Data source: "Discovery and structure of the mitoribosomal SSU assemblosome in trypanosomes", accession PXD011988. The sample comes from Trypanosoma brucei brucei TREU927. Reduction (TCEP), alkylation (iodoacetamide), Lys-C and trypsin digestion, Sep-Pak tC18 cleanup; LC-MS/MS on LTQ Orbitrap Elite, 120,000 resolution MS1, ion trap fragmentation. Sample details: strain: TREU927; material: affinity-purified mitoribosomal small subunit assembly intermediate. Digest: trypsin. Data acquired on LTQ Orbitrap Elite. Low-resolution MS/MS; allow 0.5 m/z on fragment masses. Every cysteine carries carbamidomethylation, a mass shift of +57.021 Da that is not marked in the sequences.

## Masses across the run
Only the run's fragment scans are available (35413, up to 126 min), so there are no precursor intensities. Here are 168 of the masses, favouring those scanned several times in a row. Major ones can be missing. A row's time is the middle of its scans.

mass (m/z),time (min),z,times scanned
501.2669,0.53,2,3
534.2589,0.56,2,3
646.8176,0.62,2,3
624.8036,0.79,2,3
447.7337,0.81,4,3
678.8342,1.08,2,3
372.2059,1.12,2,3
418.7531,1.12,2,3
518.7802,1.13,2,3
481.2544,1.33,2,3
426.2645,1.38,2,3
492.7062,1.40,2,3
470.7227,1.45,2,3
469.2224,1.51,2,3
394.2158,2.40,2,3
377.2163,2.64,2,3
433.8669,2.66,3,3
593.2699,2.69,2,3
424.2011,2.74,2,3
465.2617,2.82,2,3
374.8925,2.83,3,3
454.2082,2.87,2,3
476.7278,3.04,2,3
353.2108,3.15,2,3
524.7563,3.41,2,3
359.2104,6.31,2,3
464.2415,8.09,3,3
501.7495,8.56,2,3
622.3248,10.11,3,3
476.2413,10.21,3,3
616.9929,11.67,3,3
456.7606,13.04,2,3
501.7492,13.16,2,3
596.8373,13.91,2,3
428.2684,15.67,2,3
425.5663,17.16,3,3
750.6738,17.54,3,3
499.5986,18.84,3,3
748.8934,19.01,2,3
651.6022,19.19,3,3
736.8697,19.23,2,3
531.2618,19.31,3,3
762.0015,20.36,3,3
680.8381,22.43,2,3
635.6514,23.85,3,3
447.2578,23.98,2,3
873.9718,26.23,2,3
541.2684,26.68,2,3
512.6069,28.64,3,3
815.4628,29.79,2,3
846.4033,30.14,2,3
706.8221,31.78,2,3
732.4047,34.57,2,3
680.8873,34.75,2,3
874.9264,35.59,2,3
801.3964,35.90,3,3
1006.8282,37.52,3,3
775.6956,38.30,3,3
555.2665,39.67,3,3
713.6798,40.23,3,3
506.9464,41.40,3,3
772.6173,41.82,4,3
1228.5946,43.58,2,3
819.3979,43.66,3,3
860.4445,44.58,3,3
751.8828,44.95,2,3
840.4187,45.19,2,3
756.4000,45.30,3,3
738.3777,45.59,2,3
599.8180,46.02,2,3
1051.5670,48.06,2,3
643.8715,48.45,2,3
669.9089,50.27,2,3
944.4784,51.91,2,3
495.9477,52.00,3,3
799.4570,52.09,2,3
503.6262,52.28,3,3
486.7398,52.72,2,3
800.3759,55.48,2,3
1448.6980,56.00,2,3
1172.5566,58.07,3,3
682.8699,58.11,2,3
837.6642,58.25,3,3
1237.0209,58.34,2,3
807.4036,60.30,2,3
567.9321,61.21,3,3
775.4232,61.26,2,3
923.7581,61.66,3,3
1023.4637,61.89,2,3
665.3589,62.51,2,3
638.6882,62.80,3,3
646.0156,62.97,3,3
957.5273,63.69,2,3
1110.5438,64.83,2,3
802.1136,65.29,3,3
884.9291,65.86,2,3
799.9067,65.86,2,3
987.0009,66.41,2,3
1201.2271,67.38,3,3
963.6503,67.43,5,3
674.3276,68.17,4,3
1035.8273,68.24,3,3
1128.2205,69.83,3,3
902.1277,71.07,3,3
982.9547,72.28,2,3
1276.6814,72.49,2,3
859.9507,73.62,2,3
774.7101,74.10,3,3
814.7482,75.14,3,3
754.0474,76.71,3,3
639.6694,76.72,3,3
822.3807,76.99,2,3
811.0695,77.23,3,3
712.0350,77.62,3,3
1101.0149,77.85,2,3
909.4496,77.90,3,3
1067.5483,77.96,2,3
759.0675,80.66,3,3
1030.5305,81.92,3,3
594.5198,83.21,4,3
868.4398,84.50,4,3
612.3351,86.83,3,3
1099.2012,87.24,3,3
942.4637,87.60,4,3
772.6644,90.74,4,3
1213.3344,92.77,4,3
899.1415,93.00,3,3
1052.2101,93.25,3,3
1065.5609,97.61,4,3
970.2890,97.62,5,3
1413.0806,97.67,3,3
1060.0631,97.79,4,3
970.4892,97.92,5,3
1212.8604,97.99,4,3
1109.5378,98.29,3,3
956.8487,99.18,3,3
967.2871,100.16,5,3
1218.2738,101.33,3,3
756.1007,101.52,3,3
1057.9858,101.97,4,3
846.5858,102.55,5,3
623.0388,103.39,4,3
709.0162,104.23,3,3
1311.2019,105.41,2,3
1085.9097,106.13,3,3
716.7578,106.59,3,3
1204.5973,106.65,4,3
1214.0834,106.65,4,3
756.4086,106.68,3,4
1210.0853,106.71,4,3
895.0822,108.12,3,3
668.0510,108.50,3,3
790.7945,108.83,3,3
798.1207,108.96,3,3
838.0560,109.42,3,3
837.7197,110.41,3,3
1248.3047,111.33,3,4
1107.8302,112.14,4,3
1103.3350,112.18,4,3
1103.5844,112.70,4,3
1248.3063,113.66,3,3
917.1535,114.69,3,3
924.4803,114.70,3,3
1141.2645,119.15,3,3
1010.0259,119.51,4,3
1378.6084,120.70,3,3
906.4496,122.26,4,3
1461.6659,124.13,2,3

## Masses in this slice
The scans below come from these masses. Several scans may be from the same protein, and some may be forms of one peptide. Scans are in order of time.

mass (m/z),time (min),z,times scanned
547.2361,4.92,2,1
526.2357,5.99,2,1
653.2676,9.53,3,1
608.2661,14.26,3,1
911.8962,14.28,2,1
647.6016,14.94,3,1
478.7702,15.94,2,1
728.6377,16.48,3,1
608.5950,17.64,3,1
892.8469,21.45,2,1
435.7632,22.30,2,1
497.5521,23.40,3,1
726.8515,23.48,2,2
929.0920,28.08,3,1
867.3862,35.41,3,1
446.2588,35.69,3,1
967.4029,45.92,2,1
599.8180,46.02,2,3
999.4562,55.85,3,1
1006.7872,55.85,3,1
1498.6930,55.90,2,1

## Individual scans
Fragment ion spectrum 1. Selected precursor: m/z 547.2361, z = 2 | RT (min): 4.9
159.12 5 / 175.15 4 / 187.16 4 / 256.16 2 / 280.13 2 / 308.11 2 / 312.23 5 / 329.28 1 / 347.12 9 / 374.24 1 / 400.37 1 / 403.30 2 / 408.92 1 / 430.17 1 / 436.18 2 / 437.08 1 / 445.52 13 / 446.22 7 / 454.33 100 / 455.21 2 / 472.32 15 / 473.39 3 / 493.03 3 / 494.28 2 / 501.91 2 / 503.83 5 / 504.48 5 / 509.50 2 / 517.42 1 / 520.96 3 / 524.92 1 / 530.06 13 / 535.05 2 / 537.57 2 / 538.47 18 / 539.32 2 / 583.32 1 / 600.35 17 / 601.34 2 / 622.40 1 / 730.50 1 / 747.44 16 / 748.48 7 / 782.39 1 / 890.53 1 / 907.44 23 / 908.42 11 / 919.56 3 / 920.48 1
Candidate sequences:
  SVCFQCHR: 0.99
Peak annotations: [(159.12, "a2"), (175.15, "y1"), (187.16, "b2"), (312.23, "y2"), (347.12, "b3"), (454.33, "y6++ or y3-H2O"), (472.32, "y3"), (473.39, "y3 iso1"), (494.28, "b4"), (503.83, "y7++"), (538.47, "p-H2O++"), (600.35, "y4"), (601.34, "y4 iso1"), (747.44, "y5"), (748.48, "y5 iso1"), (782.39, "b6"), (907.44, "y6"), (908.42, "y6 iso1"), (919.56, "b7"), (920.48, "b7 iso1")]

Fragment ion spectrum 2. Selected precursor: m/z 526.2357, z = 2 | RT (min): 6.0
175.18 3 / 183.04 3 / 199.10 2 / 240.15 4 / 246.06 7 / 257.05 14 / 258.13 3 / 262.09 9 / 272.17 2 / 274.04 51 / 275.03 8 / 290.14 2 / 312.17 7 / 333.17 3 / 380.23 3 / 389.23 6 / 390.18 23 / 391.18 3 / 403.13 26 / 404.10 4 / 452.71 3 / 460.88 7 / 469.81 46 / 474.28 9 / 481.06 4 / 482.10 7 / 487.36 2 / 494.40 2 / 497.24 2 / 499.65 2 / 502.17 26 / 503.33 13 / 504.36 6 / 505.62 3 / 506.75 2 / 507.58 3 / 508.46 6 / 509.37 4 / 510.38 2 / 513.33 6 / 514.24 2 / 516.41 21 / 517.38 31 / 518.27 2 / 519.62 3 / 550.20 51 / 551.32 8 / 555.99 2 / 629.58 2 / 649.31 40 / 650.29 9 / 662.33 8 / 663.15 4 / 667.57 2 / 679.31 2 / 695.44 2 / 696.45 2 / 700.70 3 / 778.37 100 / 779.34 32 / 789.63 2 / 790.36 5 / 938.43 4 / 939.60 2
Candidate sequences:
  LCEVCGASR: 0.99
Peak annotations: [(175.18, "y1"), (246.06, "a2"), (257.05, "b2-NH3"), (262.09, "y2"), (274.04, "b2"), (333.17, "y3"), (390.18, "y4"), (391.18, "y4 iso1"), (403.13, "b3"), (404.10, "b3 iso1"), (469.81, "y8++"), (474.28, "a4"), (502.17, "b4"), (517.38, "p-H2O++"), (550.20, "y5"), (551.32, "y5 iso1"), (649.31, "y6"), (650.29, "y6 iso1"), (662.33, "b5"), (663.15, "b5 iso1"), (778.37, "y7"), (779.34, "y7 iso1"), (790.36, "b7"), (938.43, "y8"), (939.60, "y8 iso1")]

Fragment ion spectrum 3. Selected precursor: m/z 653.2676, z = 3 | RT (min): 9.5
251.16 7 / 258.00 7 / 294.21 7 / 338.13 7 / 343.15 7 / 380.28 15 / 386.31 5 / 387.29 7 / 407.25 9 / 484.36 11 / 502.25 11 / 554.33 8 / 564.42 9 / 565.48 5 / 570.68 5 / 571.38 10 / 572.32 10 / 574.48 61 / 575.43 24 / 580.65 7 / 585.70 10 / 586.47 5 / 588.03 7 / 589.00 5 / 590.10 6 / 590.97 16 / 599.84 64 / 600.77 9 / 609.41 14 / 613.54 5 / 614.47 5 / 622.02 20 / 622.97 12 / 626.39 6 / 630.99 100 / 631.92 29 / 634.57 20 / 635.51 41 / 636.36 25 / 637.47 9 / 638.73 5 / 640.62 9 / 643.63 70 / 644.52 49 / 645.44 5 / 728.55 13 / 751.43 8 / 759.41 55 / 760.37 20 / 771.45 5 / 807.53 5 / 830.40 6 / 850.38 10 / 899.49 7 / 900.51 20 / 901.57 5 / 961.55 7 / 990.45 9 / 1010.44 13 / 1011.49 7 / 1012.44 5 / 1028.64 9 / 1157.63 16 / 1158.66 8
Candidate sequences:
  RETCM[+15.9949]LCCAPCPSGGGK picked at isotope +1: 0.99
Peak annotations: [(380.28, "y8++"), (484.36, "b7++ or y6-H2O"), (502.25, "y6"), (564.42, "b8++"), (590.97, "b9-H2O++"), (599.84, "b9++"), (728.55, "b11++"), (759.41, "y8"), (760.37, "y8 iso1"), (807.53, "b6"), (830.40, "y9"), (990.45, "y10")]

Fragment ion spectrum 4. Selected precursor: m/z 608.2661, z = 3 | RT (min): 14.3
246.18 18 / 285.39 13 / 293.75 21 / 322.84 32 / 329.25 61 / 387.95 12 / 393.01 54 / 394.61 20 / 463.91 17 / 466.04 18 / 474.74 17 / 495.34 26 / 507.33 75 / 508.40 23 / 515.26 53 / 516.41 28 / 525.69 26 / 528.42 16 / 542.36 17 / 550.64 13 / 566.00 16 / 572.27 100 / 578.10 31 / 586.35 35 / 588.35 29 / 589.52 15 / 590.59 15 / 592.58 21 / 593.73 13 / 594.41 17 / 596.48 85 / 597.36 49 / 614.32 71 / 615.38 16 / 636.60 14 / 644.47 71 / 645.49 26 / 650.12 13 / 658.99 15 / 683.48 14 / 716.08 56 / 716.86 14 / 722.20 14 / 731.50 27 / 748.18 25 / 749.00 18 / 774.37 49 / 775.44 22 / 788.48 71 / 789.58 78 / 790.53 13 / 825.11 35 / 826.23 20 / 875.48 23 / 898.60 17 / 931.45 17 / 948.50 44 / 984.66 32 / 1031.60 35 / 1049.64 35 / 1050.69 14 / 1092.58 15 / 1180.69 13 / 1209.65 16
Candidate sequences:
  RGDWVCTCGSHNFAR: 0.99
Peak annotations: [(246.18, "y2"), (322.84, "y5++"), (329.25, "b3"), (387.95, "b6++"), (393.01, "y3"), (474.74, "y8++"), (507.33, "y4"), (508.40, "y4 iso1"), (515.26, "b4"), (525.69, "y9++"), (590.59, "b10++"), (614.32, "b5"), (615.38, "b5 iso1"), (644.47, "y5"), (645.49, "y5 iso1"), (658.99, "b11++"), (716.08, "b12++"), (731.50, "y6"), (748.18, "y12++"), (774.37, "b6"), (775.44, "b6 iso1"), (788.48, "y7"), (789.58, "b13++"), (825.11, "b14++"), (875.48, "b7"), (948.50, "y8"), (1049.64, "y9"), (1050.69, "y9 iso1"), (1092.58, "b9"), (1209.65, "y10")]

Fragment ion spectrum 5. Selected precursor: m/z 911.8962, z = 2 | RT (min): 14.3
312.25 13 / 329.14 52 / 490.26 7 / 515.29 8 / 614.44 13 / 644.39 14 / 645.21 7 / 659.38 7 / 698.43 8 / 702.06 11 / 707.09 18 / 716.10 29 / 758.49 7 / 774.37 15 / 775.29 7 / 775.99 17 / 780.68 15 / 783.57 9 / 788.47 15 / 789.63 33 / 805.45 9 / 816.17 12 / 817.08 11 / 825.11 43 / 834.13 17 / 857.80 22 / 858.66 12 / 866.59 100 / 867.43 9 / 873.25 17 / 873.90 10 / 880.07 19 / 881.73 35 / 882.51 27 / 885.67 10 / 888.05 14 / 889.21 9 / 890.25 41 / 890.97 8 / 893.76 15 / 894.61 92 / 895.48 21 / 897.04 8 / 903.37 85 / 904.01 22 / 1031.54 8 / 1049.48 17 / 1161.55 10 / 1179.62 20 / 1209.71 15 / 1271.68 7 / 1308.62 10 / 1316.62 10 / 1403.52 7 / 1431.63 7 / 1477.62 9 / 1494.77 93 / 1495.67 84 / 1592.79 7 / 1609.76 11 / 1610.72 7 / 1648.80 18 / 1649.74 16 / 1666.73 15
Same neutral mass as scan 4, at another charge and at about the same time. The peaks in common include that scan's b5, b6, b12++, b13++, y5, y7, y9 and y10.
Candidate sequences:
  RGDWVCTCGSHNFAR: 0.99
Peak annotations: [(312.25, "b3-NH3"), (329.14, "b3"), (490.26, "y4-NH3"), (515.29, "b4"), (614.44, "b5"), (644.39, "y5"), (645.21, "y5 iso1"), (716.10, "b12++"), (774.37, "b6"), (775.29, "b6 iso1"), (788.47, "y7"), (789.63, "b13++"), (805.45, "y13++"), (825.11, "b14++ or y14-H2O++"), (834.13, "y14++"), (903.37, "p-H2O++"), (1031.54, "y9-H2O"), (1049.48, "y9"), (1161.55, "b10-H2O"), (1179.62, "b10"), (1209.71, "y10"), (1308.62, "y11"), (1316.62, "b11"), (1477.62, "y12-NH3"), (1494.77, "y12"), (1495.67, "y12 iso1"), (1592.79, "y13-NH3"), (1609.76, "y13"), (1610.72, "y13 iso1"), (1648.80, "b14"), (1649.74, "b14 iso1"), (1666.73, "y14")]

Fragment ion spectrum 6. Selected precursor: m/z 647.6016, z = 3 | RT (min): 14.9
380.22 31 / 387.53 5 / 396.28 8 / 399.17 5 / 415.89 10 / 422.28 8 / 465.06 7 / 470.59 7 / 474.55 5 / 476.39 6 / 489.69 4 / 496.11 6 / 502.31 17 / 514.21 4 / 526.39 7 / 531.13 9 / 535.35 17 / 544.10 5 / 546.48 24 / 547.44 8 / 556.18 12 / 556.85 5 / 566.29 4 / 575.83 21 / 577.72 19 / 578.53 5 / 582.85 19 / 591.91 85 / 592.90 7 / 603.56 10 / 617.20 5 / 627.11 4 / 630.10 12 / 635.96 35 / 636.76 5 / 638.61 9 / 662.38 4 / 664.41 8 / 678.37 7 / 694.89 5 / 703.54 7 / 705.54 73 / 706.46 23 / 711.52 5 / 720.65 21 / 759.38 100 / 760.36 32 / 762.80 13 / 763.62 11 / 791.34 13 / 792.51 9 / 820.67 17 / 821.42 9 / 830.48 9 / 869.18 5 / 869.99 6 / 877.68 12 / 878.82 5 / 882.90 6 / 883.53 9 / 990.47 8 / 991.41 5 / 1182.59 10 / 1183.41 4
Candidate sequences:
  RETCMLCCAPCPSGGGK: 0.99
Peak annotations: [(380.22, "y8++"), (396.28, "b6++"), (415.89, "y9++"), (476.39, "b7++"), (502.31, "y6"), (556.18, "b8++"), (575.83, "y11++"), (582.85, "b9-H2O++"), (591.91, "b9++"), (662.38, "y7"), (678.37, "b5"), (720.65, "b11++"), (759.38, "y8"), (760.36, "y8 iso1"), (791.34, "b6"), (830.48, "y9"), (990.47, "y10"), (991.41, "y10 iso1"), (1182.59, "b9"), (1183.41, "b9 iso1")]

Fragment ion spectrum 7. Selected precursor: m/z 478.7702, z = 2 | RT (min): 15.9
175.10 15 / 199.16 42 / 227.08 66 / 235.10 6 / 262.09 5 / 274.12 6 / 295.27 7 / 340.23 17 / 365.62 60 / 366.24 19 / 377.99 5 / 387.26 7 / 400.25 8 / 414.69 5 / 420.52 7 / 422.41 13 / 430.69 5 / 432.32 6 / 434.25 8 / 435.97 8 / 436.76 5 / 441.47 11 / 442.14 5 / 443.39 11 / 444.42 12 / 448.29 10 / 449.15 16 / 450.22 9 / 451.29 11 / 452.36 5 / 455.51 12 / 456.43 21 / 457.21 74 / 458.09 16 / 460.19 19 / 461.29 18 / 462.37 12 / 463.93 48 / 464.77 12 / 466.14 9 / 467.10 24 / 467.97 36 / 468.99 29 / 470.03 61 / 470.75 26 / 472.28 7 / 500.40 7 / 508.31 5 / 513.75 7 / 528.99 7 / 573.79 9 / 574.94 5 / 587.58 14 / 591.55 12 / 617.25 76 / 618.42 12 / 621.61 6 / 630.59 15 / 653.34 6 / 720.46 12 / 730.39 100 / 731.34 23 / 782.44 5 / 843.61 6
Candidate sequences:
  ILICGPQR: 0.99
Peak annotations: [(175.10, "y1"), (199.16, "a2"), (227.08, "b2"), (340.23, "b3"), (365.62, "y6++"), (400.25, "y3"), (422.41, "y7++"), (457.21, "y4"), (458.09, "y4 iso1"), (470.03, "p-H2O++"), (472.28, "a4"), (500.40, "b4"), (617.25, "y5"), (618.42, "y5 iso1"), (730.39, "y6"), (731.34, "y6 iso1"), (782.44, "b7")]

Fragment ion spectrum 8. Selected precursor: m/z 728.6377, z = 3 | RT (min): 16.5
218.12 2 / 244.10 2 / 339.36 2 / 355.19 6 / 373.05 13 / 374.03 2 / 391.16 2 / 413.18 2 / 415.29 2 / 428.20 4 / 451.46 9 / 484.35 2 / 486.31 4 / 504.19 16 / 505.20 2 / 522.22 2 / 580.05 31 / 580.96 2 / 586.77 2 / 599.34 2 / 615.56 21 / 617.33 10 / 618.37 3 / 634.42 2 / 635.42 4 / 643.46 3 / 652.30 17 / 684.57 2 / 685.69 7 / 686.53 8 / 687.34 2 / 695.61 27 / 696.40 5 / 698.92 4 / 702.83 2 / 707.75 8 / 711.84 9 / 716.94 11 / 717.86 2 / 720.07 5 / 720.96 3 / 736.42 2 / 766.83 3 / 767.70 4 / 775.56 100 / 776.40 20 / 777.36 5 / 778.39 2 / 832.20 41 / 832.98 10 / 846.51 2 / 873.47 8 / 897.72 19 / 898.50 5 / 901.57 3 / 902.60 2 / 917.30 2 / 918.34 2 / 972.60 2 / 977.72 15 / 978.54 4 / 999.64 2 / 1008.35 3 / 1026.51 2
Candidate sequences:
  ETCMLCCAPCPSGGGKAEAK: 0.99
Peak annotations: [(373.05, "b3-H2O"), (374.03, "b3-H2O iso1"), (451.46, "y10++"), (504.19, "b4-H2O"), (505.20, "b4-H2O iso1"), (522.22, "b4"), (580.05, "y12++"), (615.56, "y13++"), (617.33, "b5-H2O"), (618.37, "b5-H2O iso1"), (635.42, "b5"), (652.30, "y18+++"), (686.53, "y14-H2O++"), (695.61, "y14++"), (775.56, "y15++"), (832.20, "y16++"), (897.72, "y17++"), (901.57, "y10"), (902.60, "y10 iso1"), (977.72, "y18++"), (1008.35, "b8-H2O")]

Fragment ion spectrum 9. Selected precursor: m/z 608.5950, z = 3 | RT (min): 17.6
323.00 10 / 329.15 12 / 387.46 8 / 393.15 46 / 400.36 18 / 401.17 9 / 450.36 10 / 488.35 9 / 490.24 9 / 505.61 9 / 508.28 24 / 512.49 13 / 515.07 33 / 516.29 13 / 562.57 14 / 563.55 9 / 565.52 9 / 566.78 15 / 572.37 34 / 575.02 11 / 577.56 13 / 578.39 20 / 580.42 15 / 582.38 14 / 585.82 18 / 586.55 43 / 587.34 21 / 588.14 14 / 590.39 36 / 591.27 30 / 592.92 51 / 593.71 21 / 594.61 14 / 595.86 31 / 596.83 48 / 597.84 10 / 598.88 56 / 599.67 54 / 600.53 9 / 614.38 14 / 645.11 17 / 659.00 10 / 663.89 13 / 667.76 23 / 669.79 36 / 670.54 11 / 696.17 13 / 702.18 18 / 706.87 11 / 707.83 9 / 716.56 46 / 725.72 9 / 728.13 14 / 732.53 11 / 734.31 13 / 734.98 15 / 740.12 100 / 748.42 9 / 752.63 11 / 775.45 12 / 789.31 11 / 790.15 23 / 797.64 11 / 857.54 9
Against scan 5, the neutral mass is about 0.99 Da heavier. The peaks in common include that scan's b3, b4 and b12++.
Candidate sequences:
  RGDWVCTCGSHN[+0.9840]FAR: 0.99
Peak annotations: [(329.15, "b3"), (393.15, "y3"), (508.28, "y4"), (515.07, "b4"), (590.39, "b10++"), (645.11, "y5"), (659.00, "b11++"), (716.56, "b12++"), (748.42, "y12++"), (789.31, "y7")]

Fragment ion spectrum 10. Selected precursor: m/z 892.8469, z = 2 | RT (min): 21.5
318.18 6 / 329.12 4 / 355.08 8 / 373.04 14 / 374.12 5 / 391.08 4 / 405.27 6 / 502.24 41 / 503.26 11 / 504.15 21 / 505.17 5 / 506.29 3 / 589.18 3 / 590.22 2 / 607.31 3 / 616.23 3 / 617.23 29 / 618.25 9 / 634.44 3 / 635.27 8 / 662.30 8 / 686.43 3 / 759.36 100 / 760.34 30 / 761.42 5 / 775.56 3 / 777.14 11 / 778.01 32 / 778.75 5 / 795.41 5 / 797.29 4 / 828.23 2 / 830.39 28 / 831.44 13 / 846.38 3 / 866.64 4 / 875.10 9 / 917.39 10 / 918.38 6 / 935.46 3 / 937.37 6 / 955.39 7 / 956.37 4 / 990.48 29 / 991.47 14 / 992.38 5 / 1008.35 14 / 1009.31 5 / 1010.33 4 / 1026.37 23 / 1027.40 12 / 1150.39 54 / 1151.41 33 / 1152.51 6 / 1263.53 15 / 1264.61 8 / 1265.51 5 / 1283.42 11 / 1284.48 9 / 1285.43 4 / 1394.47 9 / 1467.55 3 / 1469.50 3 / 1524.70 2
Relative to scan 6, this peptide measures about 156.10 Da lighter. Shared peaks include that scan's y6, y7, y8, y9 and y10. Shifted by that mass: scan 6's b6 to 635.27 (b5 here), b9 to 1026.37 (b8 here).
Candidate sequences:
  ETCMLCCAPCPSGGGK: 0.99
Peak annotations: [(318.18, "y4"), (373.04, "b3-H2O"), (391.08, "b3"), (405.27, "y5"), (502.24, "y6"), (503.26, "y6 iso1"), (504.15, "b4-H2O"), (607.31, "a5"), (617.23, "b5-H2O"), (618.25, "b5-H2O iso1"), (635.27, "b5"), (662.30, "y7"), (759.36, "y8"), (760.34, "y8 iso1"), (777.14, "b6-H2O"), (778.01, "y14++"), (795.41, "b6"), (830.39, "y9"), (831.44, "y9 iso1"), (937.37, "b7-H2O"), (955.39, "b7"), (956.37, "b7 iso1"), (990.48, "y10"), (991.47, "y10 iso1"), (1008.35, "b8-H2O"), (1009.31, "b8-H2O iso1"), (1026.37, "b8"), (1027.40, "b8 iso1"), (1150.39, "y11"), (1151.41, "y11 iso1"), (1263.53, "y12"), (1264.61, "y12 iso1"), (1283.42, "b10"), (1284.48, "b10 iso1"), (1394.47, "y13"), (1467.55, "b12")]

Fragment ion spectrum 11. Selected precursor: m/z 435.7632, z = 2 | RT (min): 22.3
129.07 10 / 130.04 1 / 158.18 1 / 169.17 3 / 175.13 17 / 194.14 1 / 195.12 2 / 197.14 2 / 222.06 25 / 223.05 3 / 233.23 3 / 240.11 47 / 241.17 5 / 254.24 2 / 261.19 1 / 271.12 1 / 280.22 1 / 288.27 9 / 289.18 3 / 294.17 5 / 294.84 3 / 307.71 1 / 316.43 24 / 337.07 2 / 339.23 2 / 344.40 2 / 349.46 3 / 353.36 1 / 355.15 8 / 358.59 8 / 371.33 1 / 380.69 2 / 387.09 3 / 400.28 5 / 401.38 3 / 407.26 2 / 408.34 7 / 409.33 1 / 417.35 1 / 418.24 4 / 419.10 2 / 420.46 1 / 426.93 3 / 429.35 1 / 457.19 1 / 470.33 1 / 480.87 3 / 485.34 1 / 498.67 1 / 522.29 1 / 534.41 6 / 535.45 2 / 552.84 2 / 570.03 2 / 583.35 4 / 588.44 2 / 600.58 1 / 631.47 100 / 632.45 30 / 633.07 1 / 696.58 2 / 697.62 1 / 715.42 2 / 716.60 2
Candidate sequences:
  [-17.0265]-QKPVFLR: 0.98
Peak annotations: [(175.13, "y1"), (222.06, "b2-H2O"), (240.11, "b2"), (288.27, "y2"), (316.43, "y5++"), (408.34, "a4"), (426.93, "p-H2O++"), (534.41, "y4"), (535.45, "y4 iso1"), (583.35, "b5"), (631.47, "y5"), (632.45, "y5 iso1")]

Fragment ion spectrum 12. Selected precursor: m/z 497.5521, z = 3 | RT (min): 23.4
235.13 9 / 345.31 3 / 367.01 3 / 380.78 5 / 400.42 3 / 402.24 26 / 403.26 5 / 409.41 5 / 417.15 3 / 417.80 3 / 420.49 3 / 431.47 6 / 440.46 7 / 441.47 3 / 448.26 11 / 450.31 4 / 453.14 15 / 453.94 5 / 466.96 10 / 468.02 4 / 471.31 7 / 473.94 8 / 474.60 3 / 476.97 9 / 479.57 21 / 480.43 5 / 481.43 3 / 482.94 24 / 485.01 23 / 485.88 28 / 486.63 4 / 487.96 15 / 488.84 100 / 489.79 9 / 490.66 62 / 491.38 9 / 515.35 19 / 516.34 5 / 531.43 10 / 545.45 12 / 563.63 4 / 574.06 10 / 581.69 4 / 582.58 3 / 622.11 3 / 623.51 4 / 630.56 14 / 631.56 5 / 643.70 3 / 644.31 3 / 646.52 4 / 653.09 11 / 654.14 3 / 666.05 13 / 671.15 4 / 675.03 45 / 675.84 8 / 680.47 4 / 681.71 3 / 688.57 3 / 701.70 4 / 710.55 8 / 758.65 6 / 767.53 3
Candidate sequences:
  AAGETYETDIGVAR, carrying a calcium ion in place of two protons (+37.947 Da) at an undetermined site: 0.90
Peak annotations: [(345.31, "y3"), (402.24, "y4"), (403.26, "y4 iso1"), (488.84, "b9++"), (515.35, "y5"), (516.34, "y5 iso1"), (531.43, "y9++"), (545.45, "b10++"), (574.06, "b11++"), (630.56, "y6"), (631.56, "y6 iso1"), (675.03, "y12++")]

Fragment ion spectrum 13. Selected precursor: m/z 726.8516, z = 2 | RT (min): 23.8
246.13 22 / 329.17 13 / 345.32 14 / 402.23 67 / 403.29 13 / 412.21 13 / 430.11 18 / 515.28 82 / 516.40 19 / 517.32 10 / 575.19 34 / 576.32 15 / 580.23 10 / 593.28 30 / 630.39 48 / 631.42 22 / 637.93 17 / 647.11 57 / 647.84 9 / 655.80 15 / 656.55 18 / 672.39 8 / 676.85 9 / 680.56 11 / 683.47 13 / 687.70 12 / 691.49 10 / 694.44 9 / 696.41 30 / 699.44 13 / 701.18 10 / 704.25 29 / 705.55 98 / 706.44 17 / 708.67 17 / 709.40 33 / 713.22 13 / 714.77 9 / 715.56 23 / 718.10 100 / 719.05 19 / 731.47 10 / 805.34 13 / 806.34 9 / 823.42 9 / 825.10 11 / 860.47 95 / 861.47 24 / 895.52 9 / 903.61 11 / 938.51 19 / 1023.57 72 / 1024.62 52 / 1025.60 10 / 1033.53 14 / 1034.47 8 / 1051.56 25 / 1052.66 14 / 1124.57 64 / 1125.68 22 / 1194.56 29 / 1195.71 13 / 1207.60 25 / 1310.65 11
Compared with scan 12, the neutral mass is about 37.95 Da lighter. Shared peaks include that scan's y3, y4, y5 and y6. Moved by the same mass, divided by the ion's charge: that scan's y12++ to 655.80.
Candidate sequences:
  AAGETYETDIGVAR: 0.99
Peak annotations: [(246.13, "y2"), (329.17, "b4"), (345.32, "y3"), (402.23, "y4"), (403.29, "y4 iso1"), (412.21, "b5-H2O"), (430.11, "b5"), (515.28, "y5"), (516.40, "y5 iso1"), (575.19, "b6-H2O"), (576.32, "b6-H2O iso1"), (593.28, "b6"), (630.39, "y6"), (631.42, "y6 iso1"), (655.80, "y12++"), (691.49, "y13++"), (704.25, "b7-H2O"), (718.10, "p-H2O++"), (731.47, "y7"), (805.34, "b8-H2O"), (823.42, "b8"), (860.47, "y8"), (861.47, "y8 iso1"), (938.51, "b9"), (1023.57, "y9"), (1024.62, "y9 iso1"), (1033.53, "b10-H2O"), (1034.47, "b10-H2O iso1"), (1051.56, "b10"), (1052.66, "b10 iso1"), (1124.57, "y10"), (1125.68, "y10 iso1"), (1207.60, "b12"), (1310.65, "y12")]

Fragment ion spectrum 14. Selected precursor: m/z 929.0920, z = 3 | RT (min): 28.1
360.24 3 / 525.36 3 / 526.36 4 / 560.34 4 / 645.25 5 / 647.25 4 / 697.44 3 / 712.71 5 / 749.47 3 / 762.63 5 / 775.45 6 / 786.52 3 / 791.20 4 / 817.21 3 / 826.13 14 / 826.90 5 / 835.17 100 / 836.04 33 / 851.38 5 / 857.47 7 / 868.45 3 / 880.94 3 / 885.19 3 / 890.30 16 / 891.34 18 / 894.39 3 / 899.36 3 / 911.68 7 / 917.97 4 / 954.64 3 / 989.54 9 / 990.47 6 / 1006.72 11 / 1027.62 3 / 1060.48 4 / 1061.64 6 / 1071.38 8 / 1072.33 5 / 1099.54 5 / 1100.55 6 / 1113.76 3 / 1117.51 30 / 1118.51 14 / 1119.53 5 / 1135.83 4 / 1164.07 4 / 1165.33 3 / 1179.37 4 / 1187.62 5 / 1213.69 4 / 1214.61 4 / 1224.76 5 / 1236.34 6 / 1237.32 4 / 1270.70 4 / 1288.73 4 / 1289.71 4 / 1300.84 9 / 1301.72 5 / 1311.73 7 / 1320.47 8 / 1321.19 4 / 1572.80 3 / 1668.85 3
Candidate sequences:
  GKENSEESQQPPWTCVACHTVNVK: 0.99
Peak annotations: [(360.24, "y3"), (560.34, "y5"), (645.25, "b6"), (697.44, "y6"), (749.47, "b13++"), (826.13, "y14-H2O++"), (835.17, "y14++"), (857.47, "y7"), (890.30, "y15-H2O++ or y15-NH3++"), (989.54, "b9"), (990.47, "b9 iso1"), (1006.72, "y17++"), (1027.62, "y9"), (1099.54, "b10-H2O"), (1100.55, "b10-NH3"), (1113.76, "b19++"), (1117.51, "b10"), (1118.51, "b10 iso1"), (1135.83, "y19++"), (1164.07, "b20++"), (1179.37, "y20++"), (1187.62, "y10"), (1213.69, "b21++"), (1214.61, "b11"), (1236.34, "y21++"), (1288.73, "y11"), (1289.71, "y11 iso1"), (1300.84, "y22++"), (1320.47, "b23++"), (1668.85, "y14")]

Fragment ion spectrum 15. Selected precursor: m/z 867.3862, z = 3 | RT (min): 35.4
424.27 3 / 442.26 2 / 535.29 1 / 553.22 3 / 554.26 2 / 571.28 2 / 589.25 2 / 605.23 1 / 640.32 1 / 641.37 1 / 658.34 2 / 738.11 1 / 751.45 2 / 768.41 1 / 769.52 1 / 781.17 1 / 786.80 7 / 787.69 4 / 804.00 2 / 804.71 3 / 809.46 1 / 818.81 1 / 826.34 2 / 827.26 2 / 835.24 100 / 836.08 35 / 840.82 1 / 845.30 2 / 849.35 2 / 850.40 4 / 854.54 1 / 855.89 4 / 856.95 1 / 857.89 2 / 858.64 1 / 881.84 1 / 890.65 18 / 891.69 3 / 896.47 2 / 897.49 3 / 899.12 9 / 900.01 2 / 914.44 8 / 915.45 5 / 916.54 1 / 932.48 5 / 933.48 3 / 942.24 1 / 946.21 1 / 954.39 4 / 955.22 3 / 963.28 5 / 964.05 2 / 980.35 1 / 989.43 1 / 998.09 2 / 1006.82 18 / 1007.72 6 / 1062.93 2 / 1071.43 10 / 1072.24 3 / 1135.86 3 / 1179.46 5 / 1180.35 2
Compared with scan 14, this peptide measures about 185.12 Da lighter. The peaks in common include scan 14's y14++, y17++ and y19++. Shifted by that mass: that scan's b10 to 932.48 (b8 here).
Candidate sequences:
  ENSEESQQPPWTCVACHTVNVK: 0.90
Peak annotations: [(571.28, "b5-H2O"), (835.24, "y14++"), (899.12, "y15++"), (914.44, "b8-H2O"), (915.45, "b8-H2O iso1"), (932.48, "b8"), (933.48, "b8 iso1"), (963.28, "y16++"), (1006.82, "y17++"), (1071.43, "b18++ or y18++"), (1135.86, "y19++")]

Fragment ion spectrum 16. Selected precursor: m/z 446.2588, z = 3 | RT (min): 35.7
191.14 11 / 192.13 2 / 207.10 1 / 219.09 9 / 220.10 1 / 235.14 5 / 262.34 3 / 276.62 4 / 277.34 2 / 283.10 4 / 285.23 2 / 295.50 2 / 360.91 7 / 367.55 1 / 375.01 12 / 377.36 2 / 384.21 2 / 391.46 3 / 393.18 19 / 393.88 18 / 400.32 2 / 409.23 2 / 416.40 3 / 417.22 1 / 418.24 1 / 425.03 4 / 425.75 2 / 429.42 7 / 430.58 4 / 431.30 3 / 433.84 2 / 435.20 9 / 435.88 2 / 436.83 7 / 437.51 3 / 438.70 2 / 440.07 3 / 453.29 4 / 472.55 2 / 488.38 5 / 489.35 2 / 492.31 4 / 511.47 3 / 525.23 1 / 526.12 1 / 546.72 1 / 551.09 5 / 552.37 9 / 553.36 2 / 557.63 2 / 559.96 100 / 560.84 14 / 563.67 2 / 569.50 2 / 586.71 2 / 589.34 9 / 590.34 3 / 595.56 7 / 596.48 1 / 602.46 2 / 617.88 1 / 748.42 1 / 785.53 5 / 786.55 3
Candidate sequences:
  FAPHVPVTLLDK: 0.99
Peak annotations: [(191.14, "a2"), (219.09, "b2"), (375.01, "b7++"), (393.18, "y7++"), (435.20, "b4-H2O"), (453.29, "b4"), (488.38, "y4"), (489.35, "y4 iso1"), (511.47, "y9++"), (552.37, "b5"), (553.36, "b5 iso1"), (559.96, "y10++"), (589.34, "y5"), (590.34, "y5 iso1"), (595.56, "y11++"), (748.42, "b7"), (785.53, "y7"), (786.55, "y7 iso1")]

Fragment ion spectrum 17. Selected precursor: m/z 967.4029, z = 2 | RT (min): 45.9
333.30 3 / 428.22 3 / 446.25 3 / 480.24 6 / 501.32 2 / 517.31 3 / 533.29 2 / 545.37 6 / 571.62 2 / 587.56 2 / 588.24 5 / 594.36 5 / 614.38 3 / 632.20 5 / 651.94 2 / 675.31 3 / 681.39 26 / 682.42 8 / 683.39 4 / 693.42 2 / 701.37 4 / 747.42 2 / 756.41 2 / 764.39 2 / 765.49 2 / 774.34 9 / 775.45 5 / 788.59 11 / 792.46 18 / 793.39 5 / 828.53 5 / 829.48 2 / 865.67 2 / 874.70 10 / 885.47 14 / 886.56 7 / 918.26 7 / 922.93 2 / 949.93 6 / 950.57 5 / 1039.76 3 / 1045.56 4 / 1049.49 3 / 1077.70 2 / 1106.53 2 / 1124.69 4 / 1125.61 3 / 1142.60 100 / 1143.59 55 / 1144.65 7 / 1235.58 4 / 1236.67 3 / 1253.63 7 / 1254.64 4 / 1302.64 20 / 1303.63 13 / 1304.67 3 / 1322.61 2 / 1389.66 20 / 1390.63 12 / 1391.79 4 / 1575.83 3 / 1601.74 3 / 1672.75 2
Candidate sequences:
  VSGDWSCPCGFSNFASR: 0.99
Peak annotations: [(333.30, "y3"), (480.24, "y4"), (517.31, "a5"), (545.37, "b5"), (594.36, "y5"), (614.38, "b6-H2O"), (681.39, "y6"), (682.42, "y6 iso1"), (764.39, "a7"), (774.34, "b7-H2O"), (775.45, "b7-H2O iso1"), (788.59, "y13++"), (792.46, "b7"), (793.39, "b7 iso1"), (828.53, "y7"), (829.48, "y7 iso1"), (874.70, "y15++"), (885.47, "y8"), (886.56, "y8 iso1"), (1045.56, "y9"), (1049.49, "b9"), (1106.53, "b10"), (1124.69, "y10-H2O"), (1142.60, "y10"), (1143.59, "y10 iso1"), (1235.58, "b11-H2O"), (1236.67, "b11-H2O iso1"), (1253.63, "b11"), (1254.64, "b11 iso1"), (1302.64, "y11"), (1303.63, "y11 iso1"), (1322.61, "b12-H2O"), (1389.66, "y12"), (1390.63, "y12 iso1"), (1575.83, "y13"), (1601.74, "b14")]

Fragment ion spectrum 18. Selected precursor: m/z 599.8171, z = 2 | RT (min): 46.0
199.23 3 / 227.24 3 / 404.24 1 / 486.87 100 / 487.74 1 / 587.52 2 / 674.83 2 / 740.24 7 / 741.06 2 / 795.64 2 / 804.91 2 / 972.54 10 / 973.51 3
Candidate sequences:
  LLPGDWICPK: 0.60
  other: 0.40
Peak annotations: [(199.23, "a2"), (404.24, "y3"), (486.87, "y8++"), (795.64, "b7"), (972.54, "y8"), (973.51, "y8 iso1")]

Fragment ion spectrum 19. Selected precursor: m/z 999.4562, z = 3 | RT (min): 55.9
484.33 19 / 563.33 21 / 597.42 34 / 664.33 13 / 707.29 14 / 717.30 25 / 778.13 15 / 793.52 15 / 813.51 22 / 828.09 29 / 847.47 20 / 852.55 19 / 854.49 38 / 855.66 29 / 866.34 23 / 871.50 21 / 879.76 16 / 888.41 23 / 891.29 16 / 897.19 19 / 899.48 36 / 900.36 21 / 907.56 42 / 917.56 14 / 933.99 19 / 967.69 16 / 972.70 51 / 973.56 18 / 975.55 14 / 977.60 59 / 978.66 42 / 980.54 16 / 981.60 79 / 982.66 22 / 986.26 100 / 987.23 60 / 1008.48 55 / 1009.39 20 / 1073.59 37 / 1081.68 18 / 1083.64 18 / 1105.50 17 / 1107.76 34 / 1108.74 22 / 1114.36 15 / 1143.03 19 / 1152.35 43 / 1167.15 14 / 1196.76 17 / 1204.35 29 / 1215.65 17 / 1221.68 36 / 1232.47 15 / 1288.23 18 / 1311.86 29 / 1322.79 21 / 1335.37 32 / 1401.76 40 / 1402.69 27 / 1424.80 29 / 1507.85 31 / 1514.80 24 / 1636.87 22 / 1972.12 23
Candidate sequences:
  ECMLCSAGVPVGVENATNLSNETTSDLK: 0.99
Peak annotations: [(563.33, "y5"), (664.33, "y6"), (793.52, "y7"), (879.76, "b17-H2O++"), (897.19, "y17++"), (907.56, "y8"), (986.26, "y19-H2O++"), (1008.48, "b9"), (1009.39, "b9 iso1"), (1105.50, "b10"), (1107.76, "y10"), (1152.35, "y23++"), (1167.15, "b22++"), (1221.68, "y11"), (1232.47, "y24++"), (1311.86, "b25++"), (1322.79, "y12"), (1507.85, "y14"), (1636.87, "y15")]

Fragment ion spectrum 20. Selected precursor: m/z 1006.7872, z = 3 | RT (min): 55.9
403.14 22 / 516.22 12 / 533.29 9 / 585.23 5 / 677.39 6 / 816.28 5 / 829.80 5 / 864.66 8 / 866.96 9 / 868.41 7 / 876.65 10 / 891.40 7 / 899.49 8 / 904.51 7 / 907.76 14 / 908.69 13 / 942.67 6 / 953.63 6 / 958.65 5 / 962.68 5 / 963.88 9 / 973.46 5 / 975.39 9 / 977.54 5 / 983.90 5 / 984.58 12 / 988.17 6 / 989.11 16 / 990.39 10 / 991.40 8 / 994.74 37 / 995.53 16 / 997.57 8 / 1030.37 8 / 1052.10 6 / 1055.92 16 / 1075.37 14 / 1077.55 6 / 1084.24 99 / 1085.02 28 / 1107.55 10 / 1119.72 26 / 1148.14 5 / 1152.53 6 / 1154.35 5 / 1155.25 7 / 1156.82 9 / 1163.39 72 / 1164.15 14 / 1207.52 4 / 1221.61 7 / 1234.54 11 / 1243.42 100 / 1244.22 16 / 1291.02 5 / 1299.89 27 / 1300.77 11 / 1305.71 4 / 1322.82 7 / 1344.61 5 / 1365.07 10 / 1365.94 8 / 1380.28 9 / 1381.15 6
Candidate sequences:
  ECMLCSAGVPVGVENATNLSNETTSDLK, carrying a sodium ion in place of a proton (+21.982 Da) at an undetermined site: 0.40
  other: 0.60
Peak annotations: [(907.76, "y8"), (994.74, "y9"), (1055.92, "y20++"), (1075.37, "y21-H2O++"), (1084.24, "y21++"), (1107.55, "y10"), (1119.72, "y22++"), (1154.35, "y23-H2O++"), (1163.39, "y23++"), (1221.61, "y11"), (1243.42, "y24++"), (1299.89, "y25++"), (1380.28, "b26++")]

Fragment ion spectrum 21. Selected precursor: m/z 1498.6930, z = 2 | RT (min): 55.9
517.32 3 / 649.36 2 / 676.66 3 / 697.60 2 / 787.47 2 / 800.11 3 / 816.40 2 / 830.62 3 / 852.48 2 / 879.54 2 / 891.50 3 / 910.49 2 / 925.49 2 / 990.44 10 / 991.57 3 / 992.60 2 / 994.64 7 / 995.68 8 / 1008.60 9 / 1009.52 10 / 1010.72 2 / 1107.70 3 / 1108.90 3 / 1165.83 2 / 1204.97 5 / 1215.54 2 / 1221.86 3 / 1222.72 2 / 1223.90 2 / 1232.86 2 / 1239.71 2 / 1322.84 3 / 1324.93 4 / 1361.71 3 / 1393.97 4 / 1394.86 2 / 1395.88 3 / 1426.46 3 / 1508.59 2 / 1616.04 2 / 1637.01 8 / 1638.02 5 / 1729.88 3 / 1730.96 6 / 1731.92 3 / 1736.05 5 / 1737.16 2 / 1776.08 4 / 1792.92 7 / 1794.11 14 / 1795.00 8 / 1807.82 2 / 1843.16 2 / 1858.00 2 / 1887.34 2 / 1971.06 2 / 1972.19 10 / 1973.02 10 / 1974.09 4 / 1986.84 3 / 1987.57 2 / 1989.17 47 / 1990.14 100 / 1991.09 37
The same neutral mass as scan 19, in a different charge state and at about the same time. Shared peaks include that scan's b9, y10, y11, y12 and y15.
Candidate sequences:
  ECMLCSAGVPVGVENATNLSNETTSDLK: 0.90
Peak annotations: [(517.32, "b4-NH3"), (852.48, "b7"), (891.50, "b8-H2O"), (990.44, "b9-H2O"), (994.64, "y9"), (1008.60, "b9"), (1107.70, "y10"), (1221.86, "y11"), (1222.72, "y11 iso1"), (1322.84, "y12"), (1393.97, "y13"), (1394.86, "y13 iso1"), (1637.01, "y15"), (1638.02, "y15 iso1"), (1736.05, "y16"), (1737.16, "y16 iso1"), (1792.92, "y17"), (1972.19, "y19-NH3"), (1973.02, "y19-NH3 iso1"), (1989.17, "y19")]

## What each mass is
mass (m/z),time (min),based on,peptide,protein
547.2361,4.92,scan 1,SVCFQCHR,36E18.35
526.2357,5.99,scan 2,LCEVCGASR,36E18.35
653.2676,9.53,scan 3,RETCM[+15.9949]LCCAPCPSGGGK picked at isotope +1,36E18.35
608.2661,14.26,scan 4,RGDWVCTCGSHNFAR,36E18.35
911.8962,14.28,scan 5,RGDWVCTCGSHNFAR,36E18.35
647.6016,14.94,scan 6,RETCMLCCAPCPSGGGK,36E18.35
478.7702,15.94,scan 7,ILICGPQR,NADH-cytochrome b5 reductase-like protein (Q384X4)
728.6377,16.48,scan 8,ETCMLCCAPCPSGGGKAEAK,36E18.35
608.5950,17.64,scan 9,RGDWVCTCGSHN[+0.9840]FAR,36E18.35
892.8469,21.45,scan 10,ETCMLCCAPCPSGGGK,36E18.35
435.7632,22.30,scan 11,[-17.0265]-QKPVFLR,36E18.35
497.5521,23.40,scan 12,AAGETYETDIGVAR + a calcium ion in place of two protons (+37.947 Da) (site open),36E18.35
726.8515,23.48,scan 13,AAGETYETDIGVAR,36E18.35
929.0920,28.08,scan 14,GKENSEESQQPPWTCVACHTVNVK,36E18.35
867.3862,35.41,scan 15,ENSEESQQPPWTCVACHTVNVK,36E18.35
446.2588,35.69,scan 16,FAPHVPVTLLDK,NADH-cytochrome b5 reductase-like protein (Q384X4)
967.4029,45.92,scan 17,VSGDWSCPCGFSNFASR,36E18.35
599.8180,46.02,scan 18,LLPGDWICPK (uncertain),"36E18.35, if the peptide is right"
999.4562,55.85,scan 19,ECMLCSAGVPVGVENATNLSNETTSDLK,36E18.35
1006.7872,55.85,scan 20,ECMLCSAGVPVGVENATNLSNETTSDLK with a sodium ion in place of a proton (+21.982 Da) (unlocalised) (only a guess),"36E18.35, if the peptide is right"
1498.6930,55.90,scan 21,ECMLCSAGVPVGVENATNLSNETTSDLK,36E18.35

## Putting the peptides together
- Scans 1, 2, 3, 4, 5, 6, 8, 9, 10, 11, 12, 13, 14, 15, 17, 19 and 21: 12 peptides of RanBP2-type domain-containing protein (36E18.35, Q586P0). These scans cover residues 133-178, 184-219, 243-294 and 298-306 of its 384 residues. Scans 18 and 20 may belong here too.
- Scans 7 and 16: 2 peptides of NADH-cytochrome b5 reductase-like protein (Tb11.02.4800, Q384X4). These scans cover residues 101-112 and 329-336 of its 388 residues.